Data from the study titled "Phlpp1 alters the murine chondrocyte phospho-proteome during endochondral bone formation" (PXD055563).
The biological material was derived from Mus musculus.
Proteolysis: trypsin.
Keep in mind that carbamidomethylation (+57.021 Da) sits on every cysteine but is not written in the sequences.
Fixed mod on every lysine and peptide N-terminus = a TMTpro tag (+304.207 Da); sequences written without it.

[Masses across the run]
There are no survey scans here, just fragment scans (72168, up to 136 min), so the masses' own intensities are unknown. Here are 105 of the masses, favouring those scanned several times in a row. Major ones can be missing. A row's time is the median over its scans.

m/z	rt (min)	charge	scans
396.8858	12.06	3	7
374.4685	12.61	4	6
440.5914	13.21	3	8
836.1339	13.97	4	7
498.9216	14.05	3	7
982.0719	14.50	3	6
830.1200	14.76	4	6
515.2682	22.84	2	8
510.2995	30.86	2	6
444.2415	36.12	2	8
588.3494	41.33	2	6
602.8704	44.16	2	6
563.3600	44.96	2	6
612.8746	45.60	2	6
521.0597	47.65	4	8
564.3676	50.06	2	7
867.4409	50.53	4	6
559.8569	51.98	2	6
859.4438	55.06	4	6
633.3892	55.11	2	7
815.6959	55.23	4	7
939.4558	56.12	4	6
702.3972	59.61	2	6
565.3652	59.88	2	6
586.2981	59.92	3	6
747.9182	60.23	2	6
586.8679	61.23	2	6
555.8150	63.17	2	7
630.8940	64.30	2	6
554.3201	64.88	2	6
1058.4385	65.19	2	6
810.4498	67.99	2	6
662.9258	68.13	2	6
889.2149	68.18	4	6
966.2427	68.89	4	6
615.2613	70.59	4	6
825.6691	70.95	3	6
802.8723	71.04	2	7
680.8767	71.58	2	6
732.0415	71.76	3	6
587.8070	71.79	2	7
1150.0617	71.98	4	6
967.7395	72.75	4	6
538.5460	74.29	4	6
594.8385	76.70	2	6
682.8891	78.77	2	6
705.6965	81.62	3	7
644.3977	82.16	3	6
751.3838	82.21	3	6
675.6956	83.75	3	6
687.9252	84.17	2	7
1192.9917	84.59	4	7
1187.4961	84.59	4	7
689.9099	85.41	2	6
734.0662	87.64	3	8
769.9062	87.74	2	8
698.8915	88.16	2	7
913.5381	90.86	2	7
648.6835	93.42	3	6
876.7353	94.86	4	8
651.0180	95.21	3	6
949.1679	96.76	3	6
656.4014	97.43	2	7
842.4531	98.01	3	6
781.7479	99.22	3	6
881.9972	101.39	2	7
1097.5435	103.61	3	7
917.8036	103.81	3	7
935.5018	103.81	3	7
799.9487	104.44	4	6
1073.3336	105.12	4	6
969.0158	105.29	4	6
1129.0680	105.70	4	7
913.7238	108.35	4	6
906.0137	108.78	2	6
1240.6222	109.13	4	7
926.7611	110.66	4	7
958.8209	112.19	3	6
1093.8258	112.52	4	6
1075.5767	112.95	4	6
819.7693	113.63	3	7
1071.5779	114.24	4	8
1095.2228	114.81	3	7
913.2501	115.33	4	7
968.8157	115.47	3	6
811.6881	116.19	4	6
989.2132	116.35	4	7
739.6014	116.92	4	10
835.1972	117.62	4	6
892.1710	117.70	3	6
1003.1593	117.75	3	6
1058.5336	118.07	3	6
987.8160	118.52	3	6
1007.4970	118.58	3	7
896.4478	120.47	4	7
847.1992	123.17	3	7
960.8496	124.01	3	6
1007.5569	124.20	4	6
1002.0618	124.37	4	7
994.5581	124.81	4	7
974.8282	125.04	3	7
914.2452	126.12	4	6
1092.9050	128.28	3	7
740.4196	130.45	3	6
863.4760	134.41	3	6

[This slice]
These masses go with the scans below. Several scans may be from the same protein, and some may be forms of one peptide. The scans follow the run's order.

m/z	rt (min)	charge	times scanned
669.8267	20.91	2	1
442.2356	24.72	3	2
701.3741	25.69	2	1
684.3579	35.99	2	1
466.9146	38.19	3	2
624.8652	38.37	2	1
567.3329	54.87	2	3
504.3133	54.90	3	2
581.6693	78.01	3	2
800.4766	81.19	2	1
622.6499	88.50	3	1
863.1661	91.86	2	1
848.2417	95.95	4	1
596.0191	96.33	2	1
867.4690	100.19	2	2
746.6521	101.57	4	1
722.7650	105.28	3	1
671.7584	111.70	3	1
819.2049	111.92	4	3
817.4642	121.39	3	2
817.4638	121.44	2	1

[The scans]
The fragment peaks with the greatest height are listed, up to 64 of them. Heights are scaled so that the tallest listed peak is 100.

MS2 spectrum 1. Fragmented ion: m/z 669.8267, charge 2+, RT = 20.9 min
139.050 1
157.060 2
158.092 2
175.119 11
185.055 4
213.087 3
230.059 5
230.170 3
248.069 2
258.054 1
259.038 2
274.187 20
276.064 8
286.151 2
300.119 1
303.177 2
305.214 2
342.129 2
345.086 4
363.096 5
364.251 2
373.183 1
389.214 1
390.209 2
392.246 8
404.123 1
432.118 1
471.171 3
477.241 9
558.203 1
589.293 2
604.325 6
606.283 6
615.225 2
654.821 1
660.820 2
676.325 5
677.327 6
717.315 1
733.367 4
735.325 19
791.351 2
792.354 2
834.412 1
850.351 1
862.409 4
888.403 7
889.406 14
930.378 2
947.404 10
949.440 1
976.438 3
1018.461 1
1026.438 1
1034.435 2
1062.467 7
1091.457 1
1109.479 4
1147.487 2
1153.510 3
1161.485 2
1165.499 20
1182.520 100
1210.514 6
Candidate sequences:
#1 SPDEESSQR - 99%
Protein: Phosphofurin acidic cluster sorting protein 2 (Pacs2, Q3V3Q7)
Marked peaks:
y1: 175.12
y2: 303.18
y3: 390.21
y4: 477.24
y5: 606.28
y6: 735.33
y7: 850.35
y8: 947.40
b1: 392.25
b3: 604.33
b4: 733.37
b5: 862.41
b6: 949.44
y1-17: 158.09
y2-17: 286.15
y3-17: 373.18
y6-18: 717.32
y8-17: 930.38
b7-18: 1018.46
a1: 364.25
a5: 834.41
prec-18^2: 660.82
int PDE: 342.13
int PDEE: 471.17
int PDEES: 558.20
cleaved tag: 305.21

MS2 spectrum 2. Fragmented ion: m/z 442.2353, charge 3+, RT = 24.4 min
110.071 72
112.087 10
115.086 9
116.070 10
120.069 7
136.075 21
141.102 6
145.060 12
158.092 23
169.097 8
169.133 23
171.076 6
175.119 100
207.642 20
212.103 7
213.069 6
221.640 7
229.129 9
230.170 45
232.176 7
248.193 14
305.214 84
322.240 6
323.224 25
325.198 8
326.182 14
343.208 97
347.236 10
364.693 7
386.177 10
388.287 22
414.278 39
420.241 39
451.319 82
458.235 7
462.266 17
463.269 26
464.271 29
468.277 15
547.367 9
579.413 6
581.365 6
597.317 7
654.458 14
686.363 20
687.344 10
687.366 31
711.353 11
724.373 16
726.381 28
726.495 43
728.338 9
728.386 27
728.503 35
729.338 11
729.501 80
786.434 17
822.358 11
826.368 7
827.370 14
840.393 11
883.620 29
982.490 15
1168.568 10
Candidate sequences:
#1 YENRDPAR - 99%
Protein: BCLAF1 and THRAP3 family member 3 (Bclaf3, A2AG58)
Marked peaks:
y1: 175.12
y3: 343.21
y4: 458.24
y6^2: 364.69
b1: 468.28
b2: 597.32
b5: 982.49
y1-17: 158.09
y2-17: 229.13
y3-18: 325.20
y3-17: 326.18
y7-17: 840.39
int NRD: 386.18
immonium R-17: 112.09
immonium Y: 136.08
cleaved tag: 305.21

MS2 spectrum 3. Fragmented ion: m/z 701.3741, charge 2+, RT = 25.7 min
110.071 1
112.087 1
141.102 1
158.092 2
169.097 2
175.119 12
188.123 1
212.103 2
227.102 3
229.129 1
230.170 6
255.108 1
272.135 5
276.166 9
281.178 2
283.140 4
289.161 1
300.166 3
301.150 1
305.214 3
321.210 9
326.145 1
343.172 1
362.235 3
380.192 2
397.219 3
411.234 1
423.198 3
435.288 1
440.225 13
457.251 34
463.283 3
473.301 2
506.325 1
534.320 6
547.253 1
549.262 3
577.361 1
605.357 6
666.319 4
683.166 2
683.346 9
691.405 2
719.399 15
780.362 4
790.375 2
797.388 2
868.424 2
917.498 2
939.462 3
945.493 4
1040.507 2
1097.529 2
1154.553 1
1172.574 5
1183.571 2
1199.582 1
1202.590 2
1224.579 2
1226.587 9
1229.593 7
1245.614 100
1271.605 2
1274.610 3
Candidate sequences:
#1 GTAANPEPANR - 99%
Protein: Centrosomal protein of 170 kDa protein B (Cep170b, Q80U49)
Marked peaks:
y1: 175.12
y2: 289.16
y4: 457.25
y6: 683.35
y7: 797.39
y8: 868.42
y9: 939.46
y10: 1040.51
b1: 362.24
b2: 463.28
b3: 534.32
b4: 605.36
b5: 719.40
b7: 945.49
y1-17: 158.09
y2-17: 272.14
y3-17: 343.17
y4-17: 440.23
y6-17: 666.32
y7-17: 780.36
a2: 435.29
a3: 506.33
a4: 577.36
a5: 691.41
a7: 917.50
int ANP: 283.14
immonium R-17: 112.09
cleaved tag: 305.21

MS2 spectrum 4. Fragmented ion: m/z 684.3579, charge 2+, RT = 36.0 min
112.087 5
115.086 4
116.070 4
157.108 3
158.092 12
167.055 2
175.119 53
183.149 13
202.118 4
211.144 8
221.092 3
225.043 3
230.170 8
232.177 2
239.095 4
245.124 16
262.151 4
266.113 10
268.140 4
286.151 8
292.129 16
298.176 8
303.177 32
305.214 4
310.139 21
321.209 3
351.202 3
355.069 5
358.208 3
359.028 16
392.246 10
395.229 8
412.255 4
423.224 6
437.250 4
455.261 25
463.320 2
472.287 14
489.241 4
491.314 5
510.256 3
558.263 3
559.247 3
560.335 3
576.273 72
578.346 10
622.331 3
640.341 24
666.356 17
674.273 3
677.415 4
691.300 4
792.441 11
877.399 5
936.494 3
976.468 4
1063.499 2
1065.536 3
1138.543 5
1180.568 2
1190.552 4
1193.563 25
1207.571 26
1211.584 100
Candidate sequences:
#1 SVSVDSGEQR - 99%
Protein: B-cell CLL/lymphoma 9-like protein (Bcl9l, Q67FY2)
Marked peaks:
y1: 175.12
y2: 303.18
y4: 489.24
y5: 576.27
y6: 691.30
y8: 877.40
y9: 976.47
b1: 392.25
b2: 491.31
b3: 578.35
b4: 677.42
b5: 792.44
b7: 936.49
b8: 1065.54
y1-18: 157.11
y1-17: 158.09
y2-17: 286.15
y5-18: 558.26
y5-17: 559.25
y6-17: 674.27
b3-18: 560.34
a2: 463.32
immonium R-17: 112.09
cleaved tag: 305.21

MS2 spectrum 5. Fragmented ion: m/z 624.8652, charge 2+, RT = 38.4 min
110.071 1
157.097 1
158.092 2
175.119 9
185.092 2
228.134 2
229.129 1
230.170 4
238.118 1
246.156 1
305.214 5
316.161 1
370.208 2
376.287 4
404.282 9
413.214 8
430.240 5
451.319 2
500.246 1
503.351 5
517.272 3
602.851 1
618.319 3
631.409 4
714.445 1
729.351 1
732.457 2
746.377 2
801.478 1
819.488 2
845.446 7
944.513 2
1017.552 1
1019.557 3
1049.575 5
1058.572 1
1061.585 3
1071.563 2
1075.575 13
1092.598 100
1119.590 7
Candidate sequences:
#1 VVQTSPSAR - 99%
Protein: Centrosomal protein of 170 kDa protein B (Cep170b, Q80U49)
Marked peaks:
y1: 175.12
y2: 246.16
y4: 430.24
y5: 517.27
y6: 618.32
y7: 746.38
y8: 845.45
b1: 404.28
b2: 503.35
b3: 631.41
b4: 732.46
b5: 819.49
y1-17: 158.09
y2-17: 229.13
y3-17: 316.16
y4-17: 413.21
y5-17: 500.25
y7-17: 729.35
b4-18: 714.45
b5-18: 801.48
a1: 376.29
cleaved tag: 305.21

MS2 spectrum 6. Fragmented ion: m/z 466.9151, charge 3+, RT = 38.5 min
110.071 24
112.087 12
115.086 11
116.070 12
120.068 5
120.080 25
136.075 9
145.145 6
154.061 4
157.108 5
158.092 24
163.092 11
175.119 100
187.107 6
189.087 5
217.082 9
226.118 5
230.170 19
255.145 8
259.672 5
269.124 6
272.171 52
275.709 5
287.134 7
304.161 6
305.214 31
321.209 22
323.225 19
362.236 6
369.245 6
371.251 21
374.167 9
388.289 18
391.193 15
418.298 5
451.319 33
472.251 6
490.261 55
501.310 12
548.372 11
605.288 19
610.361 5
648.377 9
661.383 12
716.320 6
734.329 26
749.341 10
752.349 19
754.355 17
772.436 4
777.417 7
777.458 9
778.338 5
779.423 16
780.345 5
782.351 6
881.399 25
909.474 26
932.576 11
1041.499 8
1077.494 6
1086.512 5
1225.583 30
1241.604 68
Candidate sequences:
#1 GRFEDVSER - 99%
Protein: Glutathione synthetase (Gss, P51855)
Marked peaks:
y1: 175.12
y2: 304.16
y3: 391.19
y4: 490.26
y5: 605.29
y6: 734.33
y7: 881.40
b1: 362.24
b2^2: 259.67
b5: 909.47
y1-18: 157.11
y1-17: 158.09
y2-17: 287.13
y3-17: 374.17
y4-18: 472.25
y6-18: 716.32
b2-17: 501.31
b3-17: 648.38
b4-17: 777.42
immonium R-17: 112.09
immonium F: 120.08
cleaved tag: 305.21

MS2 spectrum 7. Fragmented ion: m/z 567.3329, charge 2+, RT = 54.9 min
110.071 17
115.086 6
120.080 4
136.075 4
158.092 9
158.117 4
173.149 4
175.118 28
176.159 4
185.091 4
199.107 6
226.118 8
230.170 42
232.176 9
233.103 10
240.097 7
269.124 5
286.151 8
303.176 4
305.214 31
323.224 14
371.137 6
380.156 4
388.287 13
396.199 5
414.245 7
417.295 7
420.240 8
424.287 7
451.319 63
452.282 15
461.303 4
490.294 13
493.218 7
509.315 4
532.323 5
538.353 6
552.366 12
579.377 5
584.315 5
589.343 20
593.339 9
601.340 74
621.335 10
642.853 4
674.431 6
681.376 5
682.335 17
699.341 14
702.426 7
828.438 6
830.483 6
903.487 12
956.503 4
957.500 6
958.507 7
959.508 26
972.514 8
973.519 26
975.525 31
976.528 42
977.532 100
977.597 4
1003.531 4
Candidate sequences: none found

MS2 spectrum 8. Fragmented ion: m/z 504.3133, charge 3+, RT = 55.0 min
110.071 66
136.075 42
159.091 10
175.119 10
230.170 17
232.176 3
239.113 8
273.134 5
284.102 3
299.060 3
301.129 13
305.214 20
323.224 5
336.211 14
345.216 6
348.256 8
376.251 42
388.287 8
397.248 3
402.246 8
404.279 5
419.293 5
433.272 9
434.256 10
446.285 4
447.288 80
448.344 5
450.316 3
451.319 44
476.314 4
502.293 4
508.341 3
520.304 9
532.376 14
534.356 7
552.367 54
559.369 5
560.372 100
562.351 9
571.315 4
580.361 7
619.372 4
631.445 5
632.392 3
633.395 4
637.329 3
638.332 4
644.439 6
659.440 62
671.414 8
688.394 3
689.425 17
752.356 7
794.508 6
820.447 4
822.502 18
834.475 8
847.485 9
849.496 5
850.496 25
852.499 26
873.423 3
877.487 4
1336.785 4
Candidate sequences:
#1 AAIVYHTK - 99%
Protein: FMR1-interacting protein NUFIP2 (Nufip2, Q5F2E7)
Marked peaks:
y1: 451.32
y2: 552.37
y3: 689.43
y3^2: 345.22
b1: 376.25
b2: 447.29
b3: 560.37
b4: 659.44
b5: 822.50
y2-18: 534.36
y3-18: 671.41
y3-18^2: 336.21
y4-18: 834.48
a1: 348.26
a2: 419.29
a3: 532.38
a4: 631.45
a5: 794.51
int HT: 239.11
int YH-28: 273.13
int YH: 301.13
immonium H: 110.07
immonium Y: 136.08
cleaved tag: 305.21

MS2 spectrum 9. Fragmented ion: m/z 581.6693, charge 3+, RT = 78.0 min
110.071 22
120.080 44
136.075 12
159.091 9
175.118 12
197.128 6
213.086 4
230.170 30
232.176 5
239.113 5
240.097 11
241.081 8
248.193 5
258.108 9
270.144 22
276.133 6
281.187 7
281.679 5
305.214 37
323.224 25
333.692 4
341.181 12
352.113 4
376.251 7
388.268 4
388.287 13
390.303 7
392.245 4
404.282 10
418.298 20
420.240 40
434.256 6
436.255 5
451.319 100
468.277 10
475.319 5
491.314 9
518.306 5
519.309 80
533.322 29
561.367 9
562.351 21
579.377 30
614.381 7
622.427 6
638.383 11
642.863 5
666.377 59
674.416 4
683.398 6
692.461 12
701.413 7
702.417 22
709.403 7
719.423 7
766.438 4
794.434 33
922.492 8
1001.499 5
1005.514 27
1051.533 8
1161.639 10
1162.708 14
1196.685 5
Candidate sequences:
#1 DVFQQEIQK - 99%
Protein: A-kinase anchor protein 9 (Akap9, Q70FJ1)
Marked peaks:
y1: 451.32
y2: 579.38
y3: 692.46
b1: 420.24
b2: 519.31
b3: 666.38
b4: 794.43
b5: 922.49
b6: 1051.53
y2-18: 561.37
y2-17: 562.35
y2-17^2: 281.68
a1: 392.25
a2: 491.31
a3: 638.38
a4: 766.44
int QE-18: 240.10
int QE: 258.11
int FQ: 276.13
immonium F: 120.08
cleaved tag: 305.21

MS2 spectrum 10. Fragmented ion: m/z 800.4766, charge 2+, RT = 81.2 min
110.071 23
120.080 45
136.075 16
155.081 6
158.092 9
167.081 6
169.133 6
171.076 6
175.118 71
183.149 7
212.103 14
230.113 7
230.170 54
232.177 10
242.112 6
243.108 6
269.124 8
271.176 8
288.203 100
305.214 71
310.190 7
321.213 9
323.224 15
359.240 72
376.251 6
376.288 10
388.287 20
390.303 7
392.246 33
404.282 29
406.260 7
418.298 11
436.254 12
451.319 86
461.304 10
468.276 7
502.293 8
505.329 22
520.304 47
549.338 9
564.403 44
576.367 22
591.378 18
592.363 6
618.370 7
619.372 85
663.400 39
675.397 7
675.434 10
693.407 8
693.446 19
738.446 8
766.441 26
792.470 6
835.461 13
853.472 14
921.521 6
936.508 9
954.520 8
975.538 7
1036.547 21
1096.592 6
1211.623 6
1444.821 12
Candidate sequences:
#1 SLSTVEDLK - 99%
Protein: A-kinase anchor protein 9 (Akap9, Q70FJ1)
Marked peaks:
y1: 451.32
y2: 564.40
b1: 392.25
b2: 505.33
b3: 592.36
b4: 693.41
b5: 792.47
b6: 921.52
b7: 1036.55
b4-18: 675.40
cleaved tag: 305.21

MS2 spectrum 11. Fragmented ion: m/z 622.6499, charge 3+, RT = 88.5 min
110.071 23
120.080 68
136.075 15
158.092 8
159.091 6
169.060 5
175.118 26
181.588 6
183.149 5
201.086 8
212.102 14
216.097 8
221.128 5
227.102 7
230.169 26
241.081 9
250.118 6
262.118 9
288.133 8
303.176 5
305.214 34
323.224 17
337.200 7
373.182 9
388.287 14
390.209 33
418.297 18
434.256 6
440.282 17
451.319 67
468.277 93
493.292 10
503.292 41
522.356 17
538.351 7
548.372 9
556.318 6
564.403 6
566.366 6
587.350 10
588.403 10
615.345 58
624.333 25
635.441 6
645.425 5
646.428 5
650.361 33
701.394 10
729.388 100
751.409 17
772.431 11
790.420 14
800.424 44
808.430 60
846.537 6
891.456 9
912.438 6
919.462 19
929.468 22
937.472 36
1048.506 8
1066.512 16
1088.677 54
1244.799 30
Candidate sequences:
#1 YFNAEEGTFLSQR - 99%
Protein: WD repeat-containing protein 74 (Wdr74, Q8VCG3)
Marked peaks:
y1: 175.12
y2: 303.18
y3: 390.21
y4: 503.29
y5: 650.36
y6: 751.41
y7: 808.43
y8: 937.47
y9: 1066.51
b1: 468.28
b2: 615.35
b3: 729.39
b4: 800.42
b5: 929.47
y1-17: 158.09
y3-17: 373.18
y7-18: 790.42
y8-18: 919.46
y9-18: 1048.51
b5-17: 912.44
a1: 440.28
a2: 587.35
a3: 701.39
a4: 772.43
int AE: 201.09
int SQ: 216.10
int FN: 262.12
immonium F: 120.08
immonium Y: 136.08
cleaved tag: 305.21

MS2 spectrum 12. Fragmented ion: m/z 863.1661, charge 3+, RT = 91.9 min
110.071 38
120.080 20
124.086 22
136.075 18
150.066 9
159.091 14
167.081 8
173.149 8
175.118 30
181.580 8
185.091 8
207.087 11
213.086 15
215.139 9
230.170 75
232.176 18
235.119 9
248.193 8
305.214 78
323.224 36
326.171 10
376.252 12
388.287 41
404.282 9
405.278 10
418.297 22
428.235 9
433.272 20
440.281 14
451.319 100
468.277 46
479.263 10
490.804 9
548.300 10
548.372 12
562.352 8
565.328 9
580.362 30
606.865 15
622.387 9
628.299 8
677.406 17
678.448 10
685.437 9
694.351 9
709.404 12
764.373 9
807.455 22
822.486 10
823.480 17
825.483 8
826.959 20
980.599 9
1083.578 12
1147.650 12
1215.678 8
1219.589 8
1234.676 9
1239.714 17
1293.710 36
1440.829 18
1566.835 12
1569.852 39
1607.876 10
Candidate sequences:
#1 EKGMVTVTDPDLIEK - 30%
#2 LQQAVSEKCFHISK - 20%
Marked peaks (best match):
y1: 451.32
y2: 580.36
y8: 1234.68
b7^2: 677.41
y2-18: 562.35
cleaved tag: 305.21

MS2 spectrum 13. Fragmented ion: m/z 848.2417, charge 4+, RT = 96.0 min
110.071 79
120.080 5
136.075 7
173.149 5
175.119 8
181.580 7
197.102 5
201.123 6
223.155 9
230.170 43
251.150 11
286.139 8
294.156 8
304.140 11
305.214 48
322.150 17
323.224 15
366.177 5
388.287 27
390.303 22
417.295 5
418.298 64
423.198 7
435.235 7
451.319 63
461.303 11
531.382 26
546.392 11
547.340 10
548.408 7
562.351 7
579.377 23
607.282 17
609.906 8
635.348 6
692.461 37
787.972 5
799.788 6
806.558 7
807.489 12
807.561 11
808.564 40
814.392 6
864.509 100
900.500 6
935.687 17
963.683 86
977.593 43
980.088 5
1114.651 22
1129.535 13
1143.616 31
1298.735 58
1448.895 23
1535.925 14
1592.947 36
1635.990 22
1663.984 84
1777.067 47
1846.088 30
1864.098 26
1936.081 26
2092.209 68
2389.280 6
Candidate sequences:
#1 ILKPGTTESGALSLDPSHIGDLQK - 99%
Protein: FMR1-interacting protein NUFIP2 (Nufip2, Q5F2E7)
Marked peaks:
y1: 451.32
y2: 579.38
y3: 692.46
y4: 807.49
y5: 864.51
y6: 977.59
y7: 1114.65
y9: 1298.74
b1: 418.30
b2: 531.38
b3: 963.68
b6^2: 609.91
b8: 1448.90
b9: 1535.93
b10: 1592.95
b11: 1663.98
b12: 1777.07
b13: 1864.10
b15: 2092.21
y2-17: 562.35
b10-18^2: 787.97
b13-18: 1846.09
b14-18^2: 980.09
a1: 390.30
a3: 935.69
a11: 1635.99
int LS: 201.12
int HI-28: 223.16
int HI: 251.15
int IGD: 286.14
int PSH-18: 304.14
int PSH: 322.15
int HIGD: 423.20
int PSHI: 435.24
int LK: 546.39
int PSHIGD: 607.28
immonium H: 110.07
cleaved tag: 305.21

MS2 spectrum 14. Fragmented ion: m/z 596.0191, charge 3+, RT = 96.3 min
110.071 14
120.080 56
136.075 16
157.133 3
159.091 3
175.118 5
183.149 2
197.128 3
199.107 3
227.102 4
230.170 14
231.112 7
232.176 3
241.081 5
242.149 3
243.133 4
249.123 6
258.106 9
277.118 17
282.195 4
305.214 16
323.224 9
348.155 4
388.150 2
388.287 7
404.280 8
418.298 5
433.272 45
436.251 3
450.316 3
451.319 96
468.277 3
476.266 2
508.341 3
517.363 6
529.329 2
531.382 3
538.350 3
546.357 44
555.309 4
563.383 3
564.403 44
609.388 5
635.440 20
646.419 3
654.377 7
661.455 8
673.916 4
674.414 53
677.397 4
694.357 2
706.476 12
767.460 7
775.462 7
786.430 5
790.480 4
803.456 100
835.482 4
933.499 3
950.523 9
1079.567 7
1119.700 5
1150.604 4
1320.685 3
Candidate sequences:
#1 QLQEFEAAIK as its M+1 isotope - 99%
Protein: A-kinase anchor protein 9 (Akap9, Q70FJ1)
Marked peaks:
y1: 451.32
y2: 564.40
y3: 635.44
y4: 706.48
b1: 433.27
b2: 546.36
b3: 674.41
b4: 803.46
b5: 950.52
b6: 1079.57
b7: 1150.60
b2-17: 529.33
b4-17: 786.43
b5-17: 933.50
a3: 646.42
a4: 775.46
int LQ: 242.15
int EF-28: 249.12
int QE: 258.11
int EF: 277.12
int FEA: 348.16
immonium F: 120.08
cleaved tag: 305.21

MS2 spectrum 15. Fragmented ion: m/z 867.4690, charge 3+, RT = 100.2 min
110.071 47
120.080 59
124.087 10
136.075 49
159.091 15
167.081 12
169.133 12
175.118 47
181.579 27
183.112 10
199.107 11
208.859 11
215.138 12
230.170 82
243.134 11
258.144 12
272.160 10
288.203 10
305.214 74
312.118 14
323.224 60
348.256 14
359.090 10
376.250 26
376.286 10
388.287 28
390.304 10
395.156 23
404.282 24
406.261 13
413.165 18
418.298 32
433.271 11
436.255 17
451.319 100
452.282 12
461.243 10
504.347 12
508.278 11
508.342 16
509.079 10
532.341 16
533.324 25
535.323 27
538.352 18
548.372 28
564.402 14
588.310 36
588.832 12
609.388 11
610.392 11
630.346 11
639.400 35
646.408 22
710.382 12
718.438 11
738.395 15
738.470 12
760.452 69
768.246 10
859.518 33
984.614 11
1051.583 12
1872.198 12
Candidate sequences:
#1 VELNVSCNNLLDADVTSK as its M+1 isotope - 98%
Protein: Copine-3 (Cpne3, Q8BT60)
Marked peaks:
y1: 451.32
y2: 538.35
y3: 639.40
y4: 738.47
b1: 404.28
b2: 533.32
b3: 646.41
b4: 760.45
b5: 859.52
a1: 376.29
cleaved tag: 305.21

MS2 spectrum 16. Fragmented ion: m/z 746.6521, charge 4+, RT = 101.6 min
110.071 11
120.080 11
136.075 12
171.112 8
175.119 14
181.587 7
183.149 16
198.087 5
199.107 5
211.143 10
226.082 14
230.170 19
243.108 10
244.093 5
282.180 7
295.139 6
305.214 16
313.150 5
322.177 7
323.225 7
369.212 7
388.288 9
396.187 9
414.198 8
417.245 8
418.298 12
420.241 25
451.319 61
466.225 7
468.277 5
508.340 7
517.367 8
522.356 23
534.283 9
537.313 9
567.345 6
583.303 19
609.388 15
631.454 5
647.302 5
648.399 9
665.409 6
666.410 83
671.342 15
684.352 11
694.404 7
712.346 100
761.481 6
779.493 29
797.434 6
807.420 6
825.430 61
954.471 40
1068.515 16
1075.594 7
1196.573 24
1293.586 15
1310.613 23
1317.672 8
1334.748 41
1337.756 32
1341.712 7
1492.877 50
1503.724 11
Candidate sequences:
#1 DYEIENQNPLASPTNTLLGSAK - 99%
Protein: FMR1-interacting protein NUFIP2 (Nufip2, Q5F2E7)
Marked peaks:
y1: 451.32
y2: 522.36
y3: 609.39
y4: 666.41
y5: 779.49
b1: 420.24
b2: 583.30
b3: 712.35
b4: 825.43
b5: 954.47
b6: 1068.52
b7: 1196.57
b8: 1310.61
y4-18: 648.40
y5-18: 761.48
b4-18: 807.42
b8-17: 1293.59
b10-17: 1503.72
a3: 684.35
a4: 797.43
int LG: 171.11
int PL-28: 183.15
int PT: 199.11
int PL: 211.14
int EN-18: 226.08
int NQ: 243.11
int EN: 244.09
int PLA: 282.18
int PTN-18: 295.14
int PTN: 313.15
int PLAS: 369.21
int PTNT: 414.20
immonium Y: 136.08
cleaved tag: 305.21

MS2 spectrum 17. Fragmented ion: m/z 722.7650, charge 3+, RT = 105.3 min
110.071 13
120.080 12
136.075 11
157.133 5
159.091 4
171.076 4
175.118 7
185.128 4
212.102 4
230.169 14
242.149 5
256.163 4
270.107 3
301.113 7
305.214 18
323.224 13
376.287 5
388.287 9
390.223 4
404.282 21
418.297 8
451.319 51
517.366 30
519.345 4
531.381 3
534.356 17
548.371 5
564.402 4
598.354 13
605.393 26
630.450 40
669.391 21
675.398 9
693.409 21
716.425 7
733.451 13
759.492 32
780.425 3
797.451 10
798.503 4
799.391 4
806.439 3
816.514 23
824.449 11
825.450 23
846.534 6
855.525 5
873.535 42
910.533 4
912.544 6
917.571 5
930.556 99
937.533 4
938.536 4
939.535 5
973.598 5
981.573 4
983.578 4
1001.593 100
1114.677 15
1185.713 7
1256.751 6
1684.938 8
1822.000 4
Candidate sequences:
#1 VIIEGGGALAALQAM(+15.99)K - 99%
Protein: Armadillo repeat-containing protein 6 (Armc6, Q8BNU0)
Marked peaks:
y1: 451.32
y2: 598.35
y3: 669.39
y4: 797.45
y5: 910.53
y6: 981.57
b1: 404.28
b2: 517.37
b3: 630.45
b4: 759.49
b5: 816.51
b6: 873.54
b7: 930.56
b8: 1001.59
b9: 1114.68
b10: 1185.71
b11: 1256.75
y2-64: 534.36
y3-64: 605.39
y4-64: 733.45
y4-17: 780.43
y5-64: 846.53
y6-64: 917.57
b5-18: 798.50
b6-18: 855.53
b7-18: 912.54
b8-18: 983.58
a1: 376.29
a8: 973.60
int AL-28: 157.13
int AL: 185.13
int LQ: 242.15
int ALA: 256.16
int EGGG: 301.11
cleaved tag: 305.21

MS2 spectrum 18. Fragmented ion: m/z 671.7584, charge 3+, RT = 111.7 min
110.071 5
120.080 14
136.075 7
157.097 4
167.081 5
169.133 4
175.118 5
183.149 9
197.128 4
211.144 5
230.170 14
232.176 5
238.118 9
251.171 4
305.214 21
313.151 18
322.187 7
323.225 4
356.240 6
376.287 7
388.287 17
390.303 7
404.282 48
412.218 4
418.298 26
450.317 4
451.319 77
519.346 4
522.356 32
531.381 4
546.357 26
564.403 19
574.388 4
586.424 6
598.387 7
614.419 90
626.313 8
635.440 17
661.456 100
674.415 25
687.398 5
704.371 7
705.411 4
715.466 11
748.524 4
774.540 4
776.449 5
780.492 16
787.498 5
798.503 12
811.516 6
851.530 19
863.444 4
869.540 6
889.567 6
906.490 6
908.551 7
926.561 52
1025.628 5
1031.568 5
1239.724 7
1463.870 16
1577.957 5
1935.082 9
Candidate sequences:
#1 VPLPSAGVVDIPIK - 99%
Protein: Pseudouridylate synthase RPUSD4, mitochondrial (Rpusd4, Q9CWX4)
Marked peaks:
y1: 451.32
y2: 564.40
y3: 661.46
y4: 774.54
y5: 889.57
b1: 404.28
b3: 614.42
b5: 798.50
b6: 869.54
b7: 926.56
b8: 1025.63
b10: 1239.72
b5-18: 780.49
b6-18: 851.53
b7-18: 908.55
a1: 376.29
a3: 586.42
int GV: 157.10
int PL-28: 183.15
int PL: 211.14
int PSAG: 313.15
int PSAGV: 412.22
cleaved tag: 305.21

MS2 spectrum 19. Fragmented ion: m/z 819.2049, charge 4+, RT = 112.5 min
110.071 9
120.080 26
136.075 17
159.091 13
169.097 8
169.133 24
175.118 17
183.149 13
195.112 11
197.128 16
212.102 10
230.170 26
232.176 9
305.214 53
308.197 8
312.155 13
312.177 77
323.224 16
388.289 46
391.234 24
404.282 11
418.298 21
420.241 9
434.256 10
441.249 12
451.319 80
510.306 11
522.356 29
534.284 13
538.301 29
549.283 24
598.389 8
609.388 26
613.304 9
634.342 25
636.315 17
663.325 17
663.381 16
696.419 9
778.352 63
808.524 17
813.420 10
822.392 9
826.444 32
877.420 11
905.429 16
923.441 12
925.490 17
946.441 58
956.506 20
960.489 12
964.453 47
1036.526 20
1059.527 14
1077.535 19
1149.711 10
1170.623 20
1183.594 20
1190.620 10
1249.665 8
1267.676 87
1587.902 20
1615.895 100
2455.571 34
Candidate sequences:
#1 EDSWTLFKPPPVFPVDNSSAK - 99%
Protein: FMR1-interacting protein NUFIP2 (Nufip2, Q5F2E7)
Marked peaks:
y1: 451.32
y2: 522.36
y3: 609.39
y4: 696.42
y6: 925.49
b1: 434.26
b2: 549.28
b3: 636.32
b4: 822.39
b5: 923.44
b6: 1036.53
b7: 1183.59
b8: 1615.90
b5-18: 905.43
a8: 1587.90
int PVD: 312.16
int PPPV: 391.23
int PPVF: 441.25
int PPPVF: 538.30
immonium F: 120.08
immonium W: 159.09
cleaved tag: 305.21

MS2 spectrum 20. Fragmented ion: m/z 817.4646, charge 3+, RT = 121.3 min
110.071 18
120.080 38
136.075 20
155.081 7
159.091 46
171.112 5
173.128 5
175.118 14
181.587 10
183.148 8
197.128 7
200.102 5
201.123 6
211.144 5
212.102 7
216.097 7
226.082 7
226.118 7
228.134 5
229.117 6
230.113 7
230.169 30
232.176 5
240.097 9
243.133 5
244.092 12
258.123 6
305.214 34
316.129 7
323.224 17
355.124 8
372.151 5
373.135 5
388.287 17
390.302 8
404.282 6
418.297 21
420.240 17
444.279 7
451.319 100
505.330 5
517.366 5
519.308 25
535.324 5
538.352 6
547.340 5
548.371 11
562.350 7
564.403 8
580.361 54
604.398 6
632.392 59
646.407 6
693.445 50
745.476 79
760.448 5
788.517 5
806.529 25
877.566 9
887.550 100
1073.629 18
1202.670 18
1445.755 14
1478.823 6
Candidate sequences:
#1 DVLLAAWENEQAIIEK - 99%
Protein: DNA repair protein complementing XP-C cells homolog (Xpc, P51612)
Marked peaks:
y1: 451.32
y2: 580.36
y3: 693.45
y4: 806.53
y5: 877.57
b1: 420.24
b2: 519.31
b3: 632.39
b4: 745.48
b6: 887.55
b7: 1073.63
b8: 1202.67
b10: 1445.76
y2-18: 562.35
y4-18: 788.52
a3: 604.40
int QA: 200.10
int EN-28: 216.10
int EN-18: 226.08
int IE: 243.13
int EN: 244.09
int AW: 258.12
int WE: 316.13
int ENE-18: 355.12
int NEQ: 372.15
int ENE: 373.14
immonium W: 159.09
cleaved tag: 305.21

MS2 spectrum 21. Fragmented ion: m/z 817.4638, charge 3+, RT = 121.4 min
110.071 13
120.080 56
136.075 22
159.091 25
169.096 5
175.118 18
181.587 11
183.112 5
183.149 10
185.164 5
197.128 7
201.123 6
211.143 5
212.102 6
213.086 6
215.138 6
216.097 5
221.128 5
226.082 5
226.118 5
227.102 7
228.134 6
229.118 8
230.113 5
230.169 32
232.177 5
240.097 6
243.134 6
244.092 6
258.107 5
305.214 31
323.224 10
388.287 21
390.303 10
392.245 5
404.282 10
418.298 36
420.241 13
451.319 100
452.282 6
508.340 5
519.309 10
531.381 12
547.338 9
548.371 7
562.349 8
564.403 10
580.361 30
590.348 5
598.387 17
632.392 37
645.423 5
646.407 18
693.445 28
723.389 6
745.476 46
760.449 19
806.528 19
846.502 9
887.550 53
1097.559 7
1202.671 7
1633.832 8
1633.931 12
Same precursor as scan 20 and at about the same time. Recurring here: scan 20's b3, b4, b6, b8, y1, y2, y3 and y4.
Candidate sequences:
#1 DVLLAAWENEQAIIEK - 99%
Protein: DNA repair protein complementing XP-C cells homolog (Xpc, P51612)
Marked peaks:
y1: 451.32
y2: 580.36
y3: 693.45
y4: 806.53
b1: 420.24
b2: 519.31
b3: 632.39
b4: 745.48
b6: 887.55
b8: 1202.67
y2-18: 562.35
a1: 392.25
int IE-28: 215.14
int EN-28: 216.10
int EN-18: 226.08
int EQ-28: 230.11
int EQ-18: 240.10
int IE: 243.13
int EN: 244.09
int EQ: 258.11
immonium W: 159.09
cleaved tag: 305.21

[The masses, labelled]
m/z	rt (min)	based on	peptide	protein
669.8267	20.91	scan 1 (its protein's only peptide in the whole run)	SPDEESSQR	Pacs2 (rests on one peptide)
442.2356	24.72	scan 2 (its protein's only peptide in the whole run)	YENRDPAR	Bclaf3 (rests on one peptide)
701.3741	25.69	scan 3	GTAANPEPANR	Cep170b
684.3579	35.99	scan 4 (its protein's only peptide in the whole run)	SVSVDSGEQR	Bcl9l (rests on one peptide)
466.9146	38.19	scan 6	GRFEDVSER	Gss
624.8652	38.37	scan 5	VVQTSPSAR	Cep170b
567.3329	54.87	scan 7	not assigned	-
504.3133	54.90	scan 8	AAIVYHTK	Nufip2
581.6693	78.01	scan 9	DVFQQEIQK	Akap9
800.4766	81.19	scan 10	SLSTVEDLK	Akap9
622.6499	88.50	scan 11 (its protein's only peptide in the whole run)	YFNAEEGTFLSQR	Wdr74 (rests on one peptide)
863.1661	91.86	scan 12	EKGMVTVTDPDLIEK (only a guess)	-
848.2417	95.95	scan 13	ILKPGTTESGALSLDPSHIGDLQK	Nufip2
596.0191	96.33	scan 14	QLQEFEAAIK as its M+1 isotope	Akap9
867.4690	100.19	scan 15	VELNVSCNNLLDADVTSK as its M+1 isotope	Cpne3
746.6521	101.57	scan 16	DYEIENQNPLASPTNTLLGSAK	Nufip2
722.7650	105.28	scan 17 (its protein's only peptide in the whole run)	VIIEGGGALAALQAM(+15.99)K	Armc6 (rests on one peptide)
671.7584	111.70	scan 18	VPLPSAGVVDIPIK	Rpusd4
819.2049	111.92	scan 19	EDSWTLFKPPPVFPVDNSSAK	Nufip2
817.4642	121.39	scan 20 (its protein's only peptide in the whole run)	DVLLAAWENEQAIIEK	Xpc (rests on one peptide)
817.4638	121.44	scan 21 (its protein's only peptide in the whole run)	DVLLAAWENEQAIIEK	Xpc (rests on one peptide)

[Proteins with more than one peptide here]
- Scans 3 and 5: 2 peptides of Centrosomal protein of 170 kDa protein B (Cep170b, Q80U49). These scans cover residues 815-823 and 1132-1142 of its 1574 residues.
- Scans 8, 13, 16 and 19: 4 peptides of FMR1-interacting protein NUFIP2 (Nufip2, Q5F2E7). These scans cover residues 331-351, 577-600, 615-636 and 657-664 of its 692 residues.
- Scans 9, 10 and 14: 3 peptides of A-kinase anchor protein 9 (Akap9, Q70FJ1). These scans cover residues 178-187, 543-551 and 2041-2049 of its 3797 residues.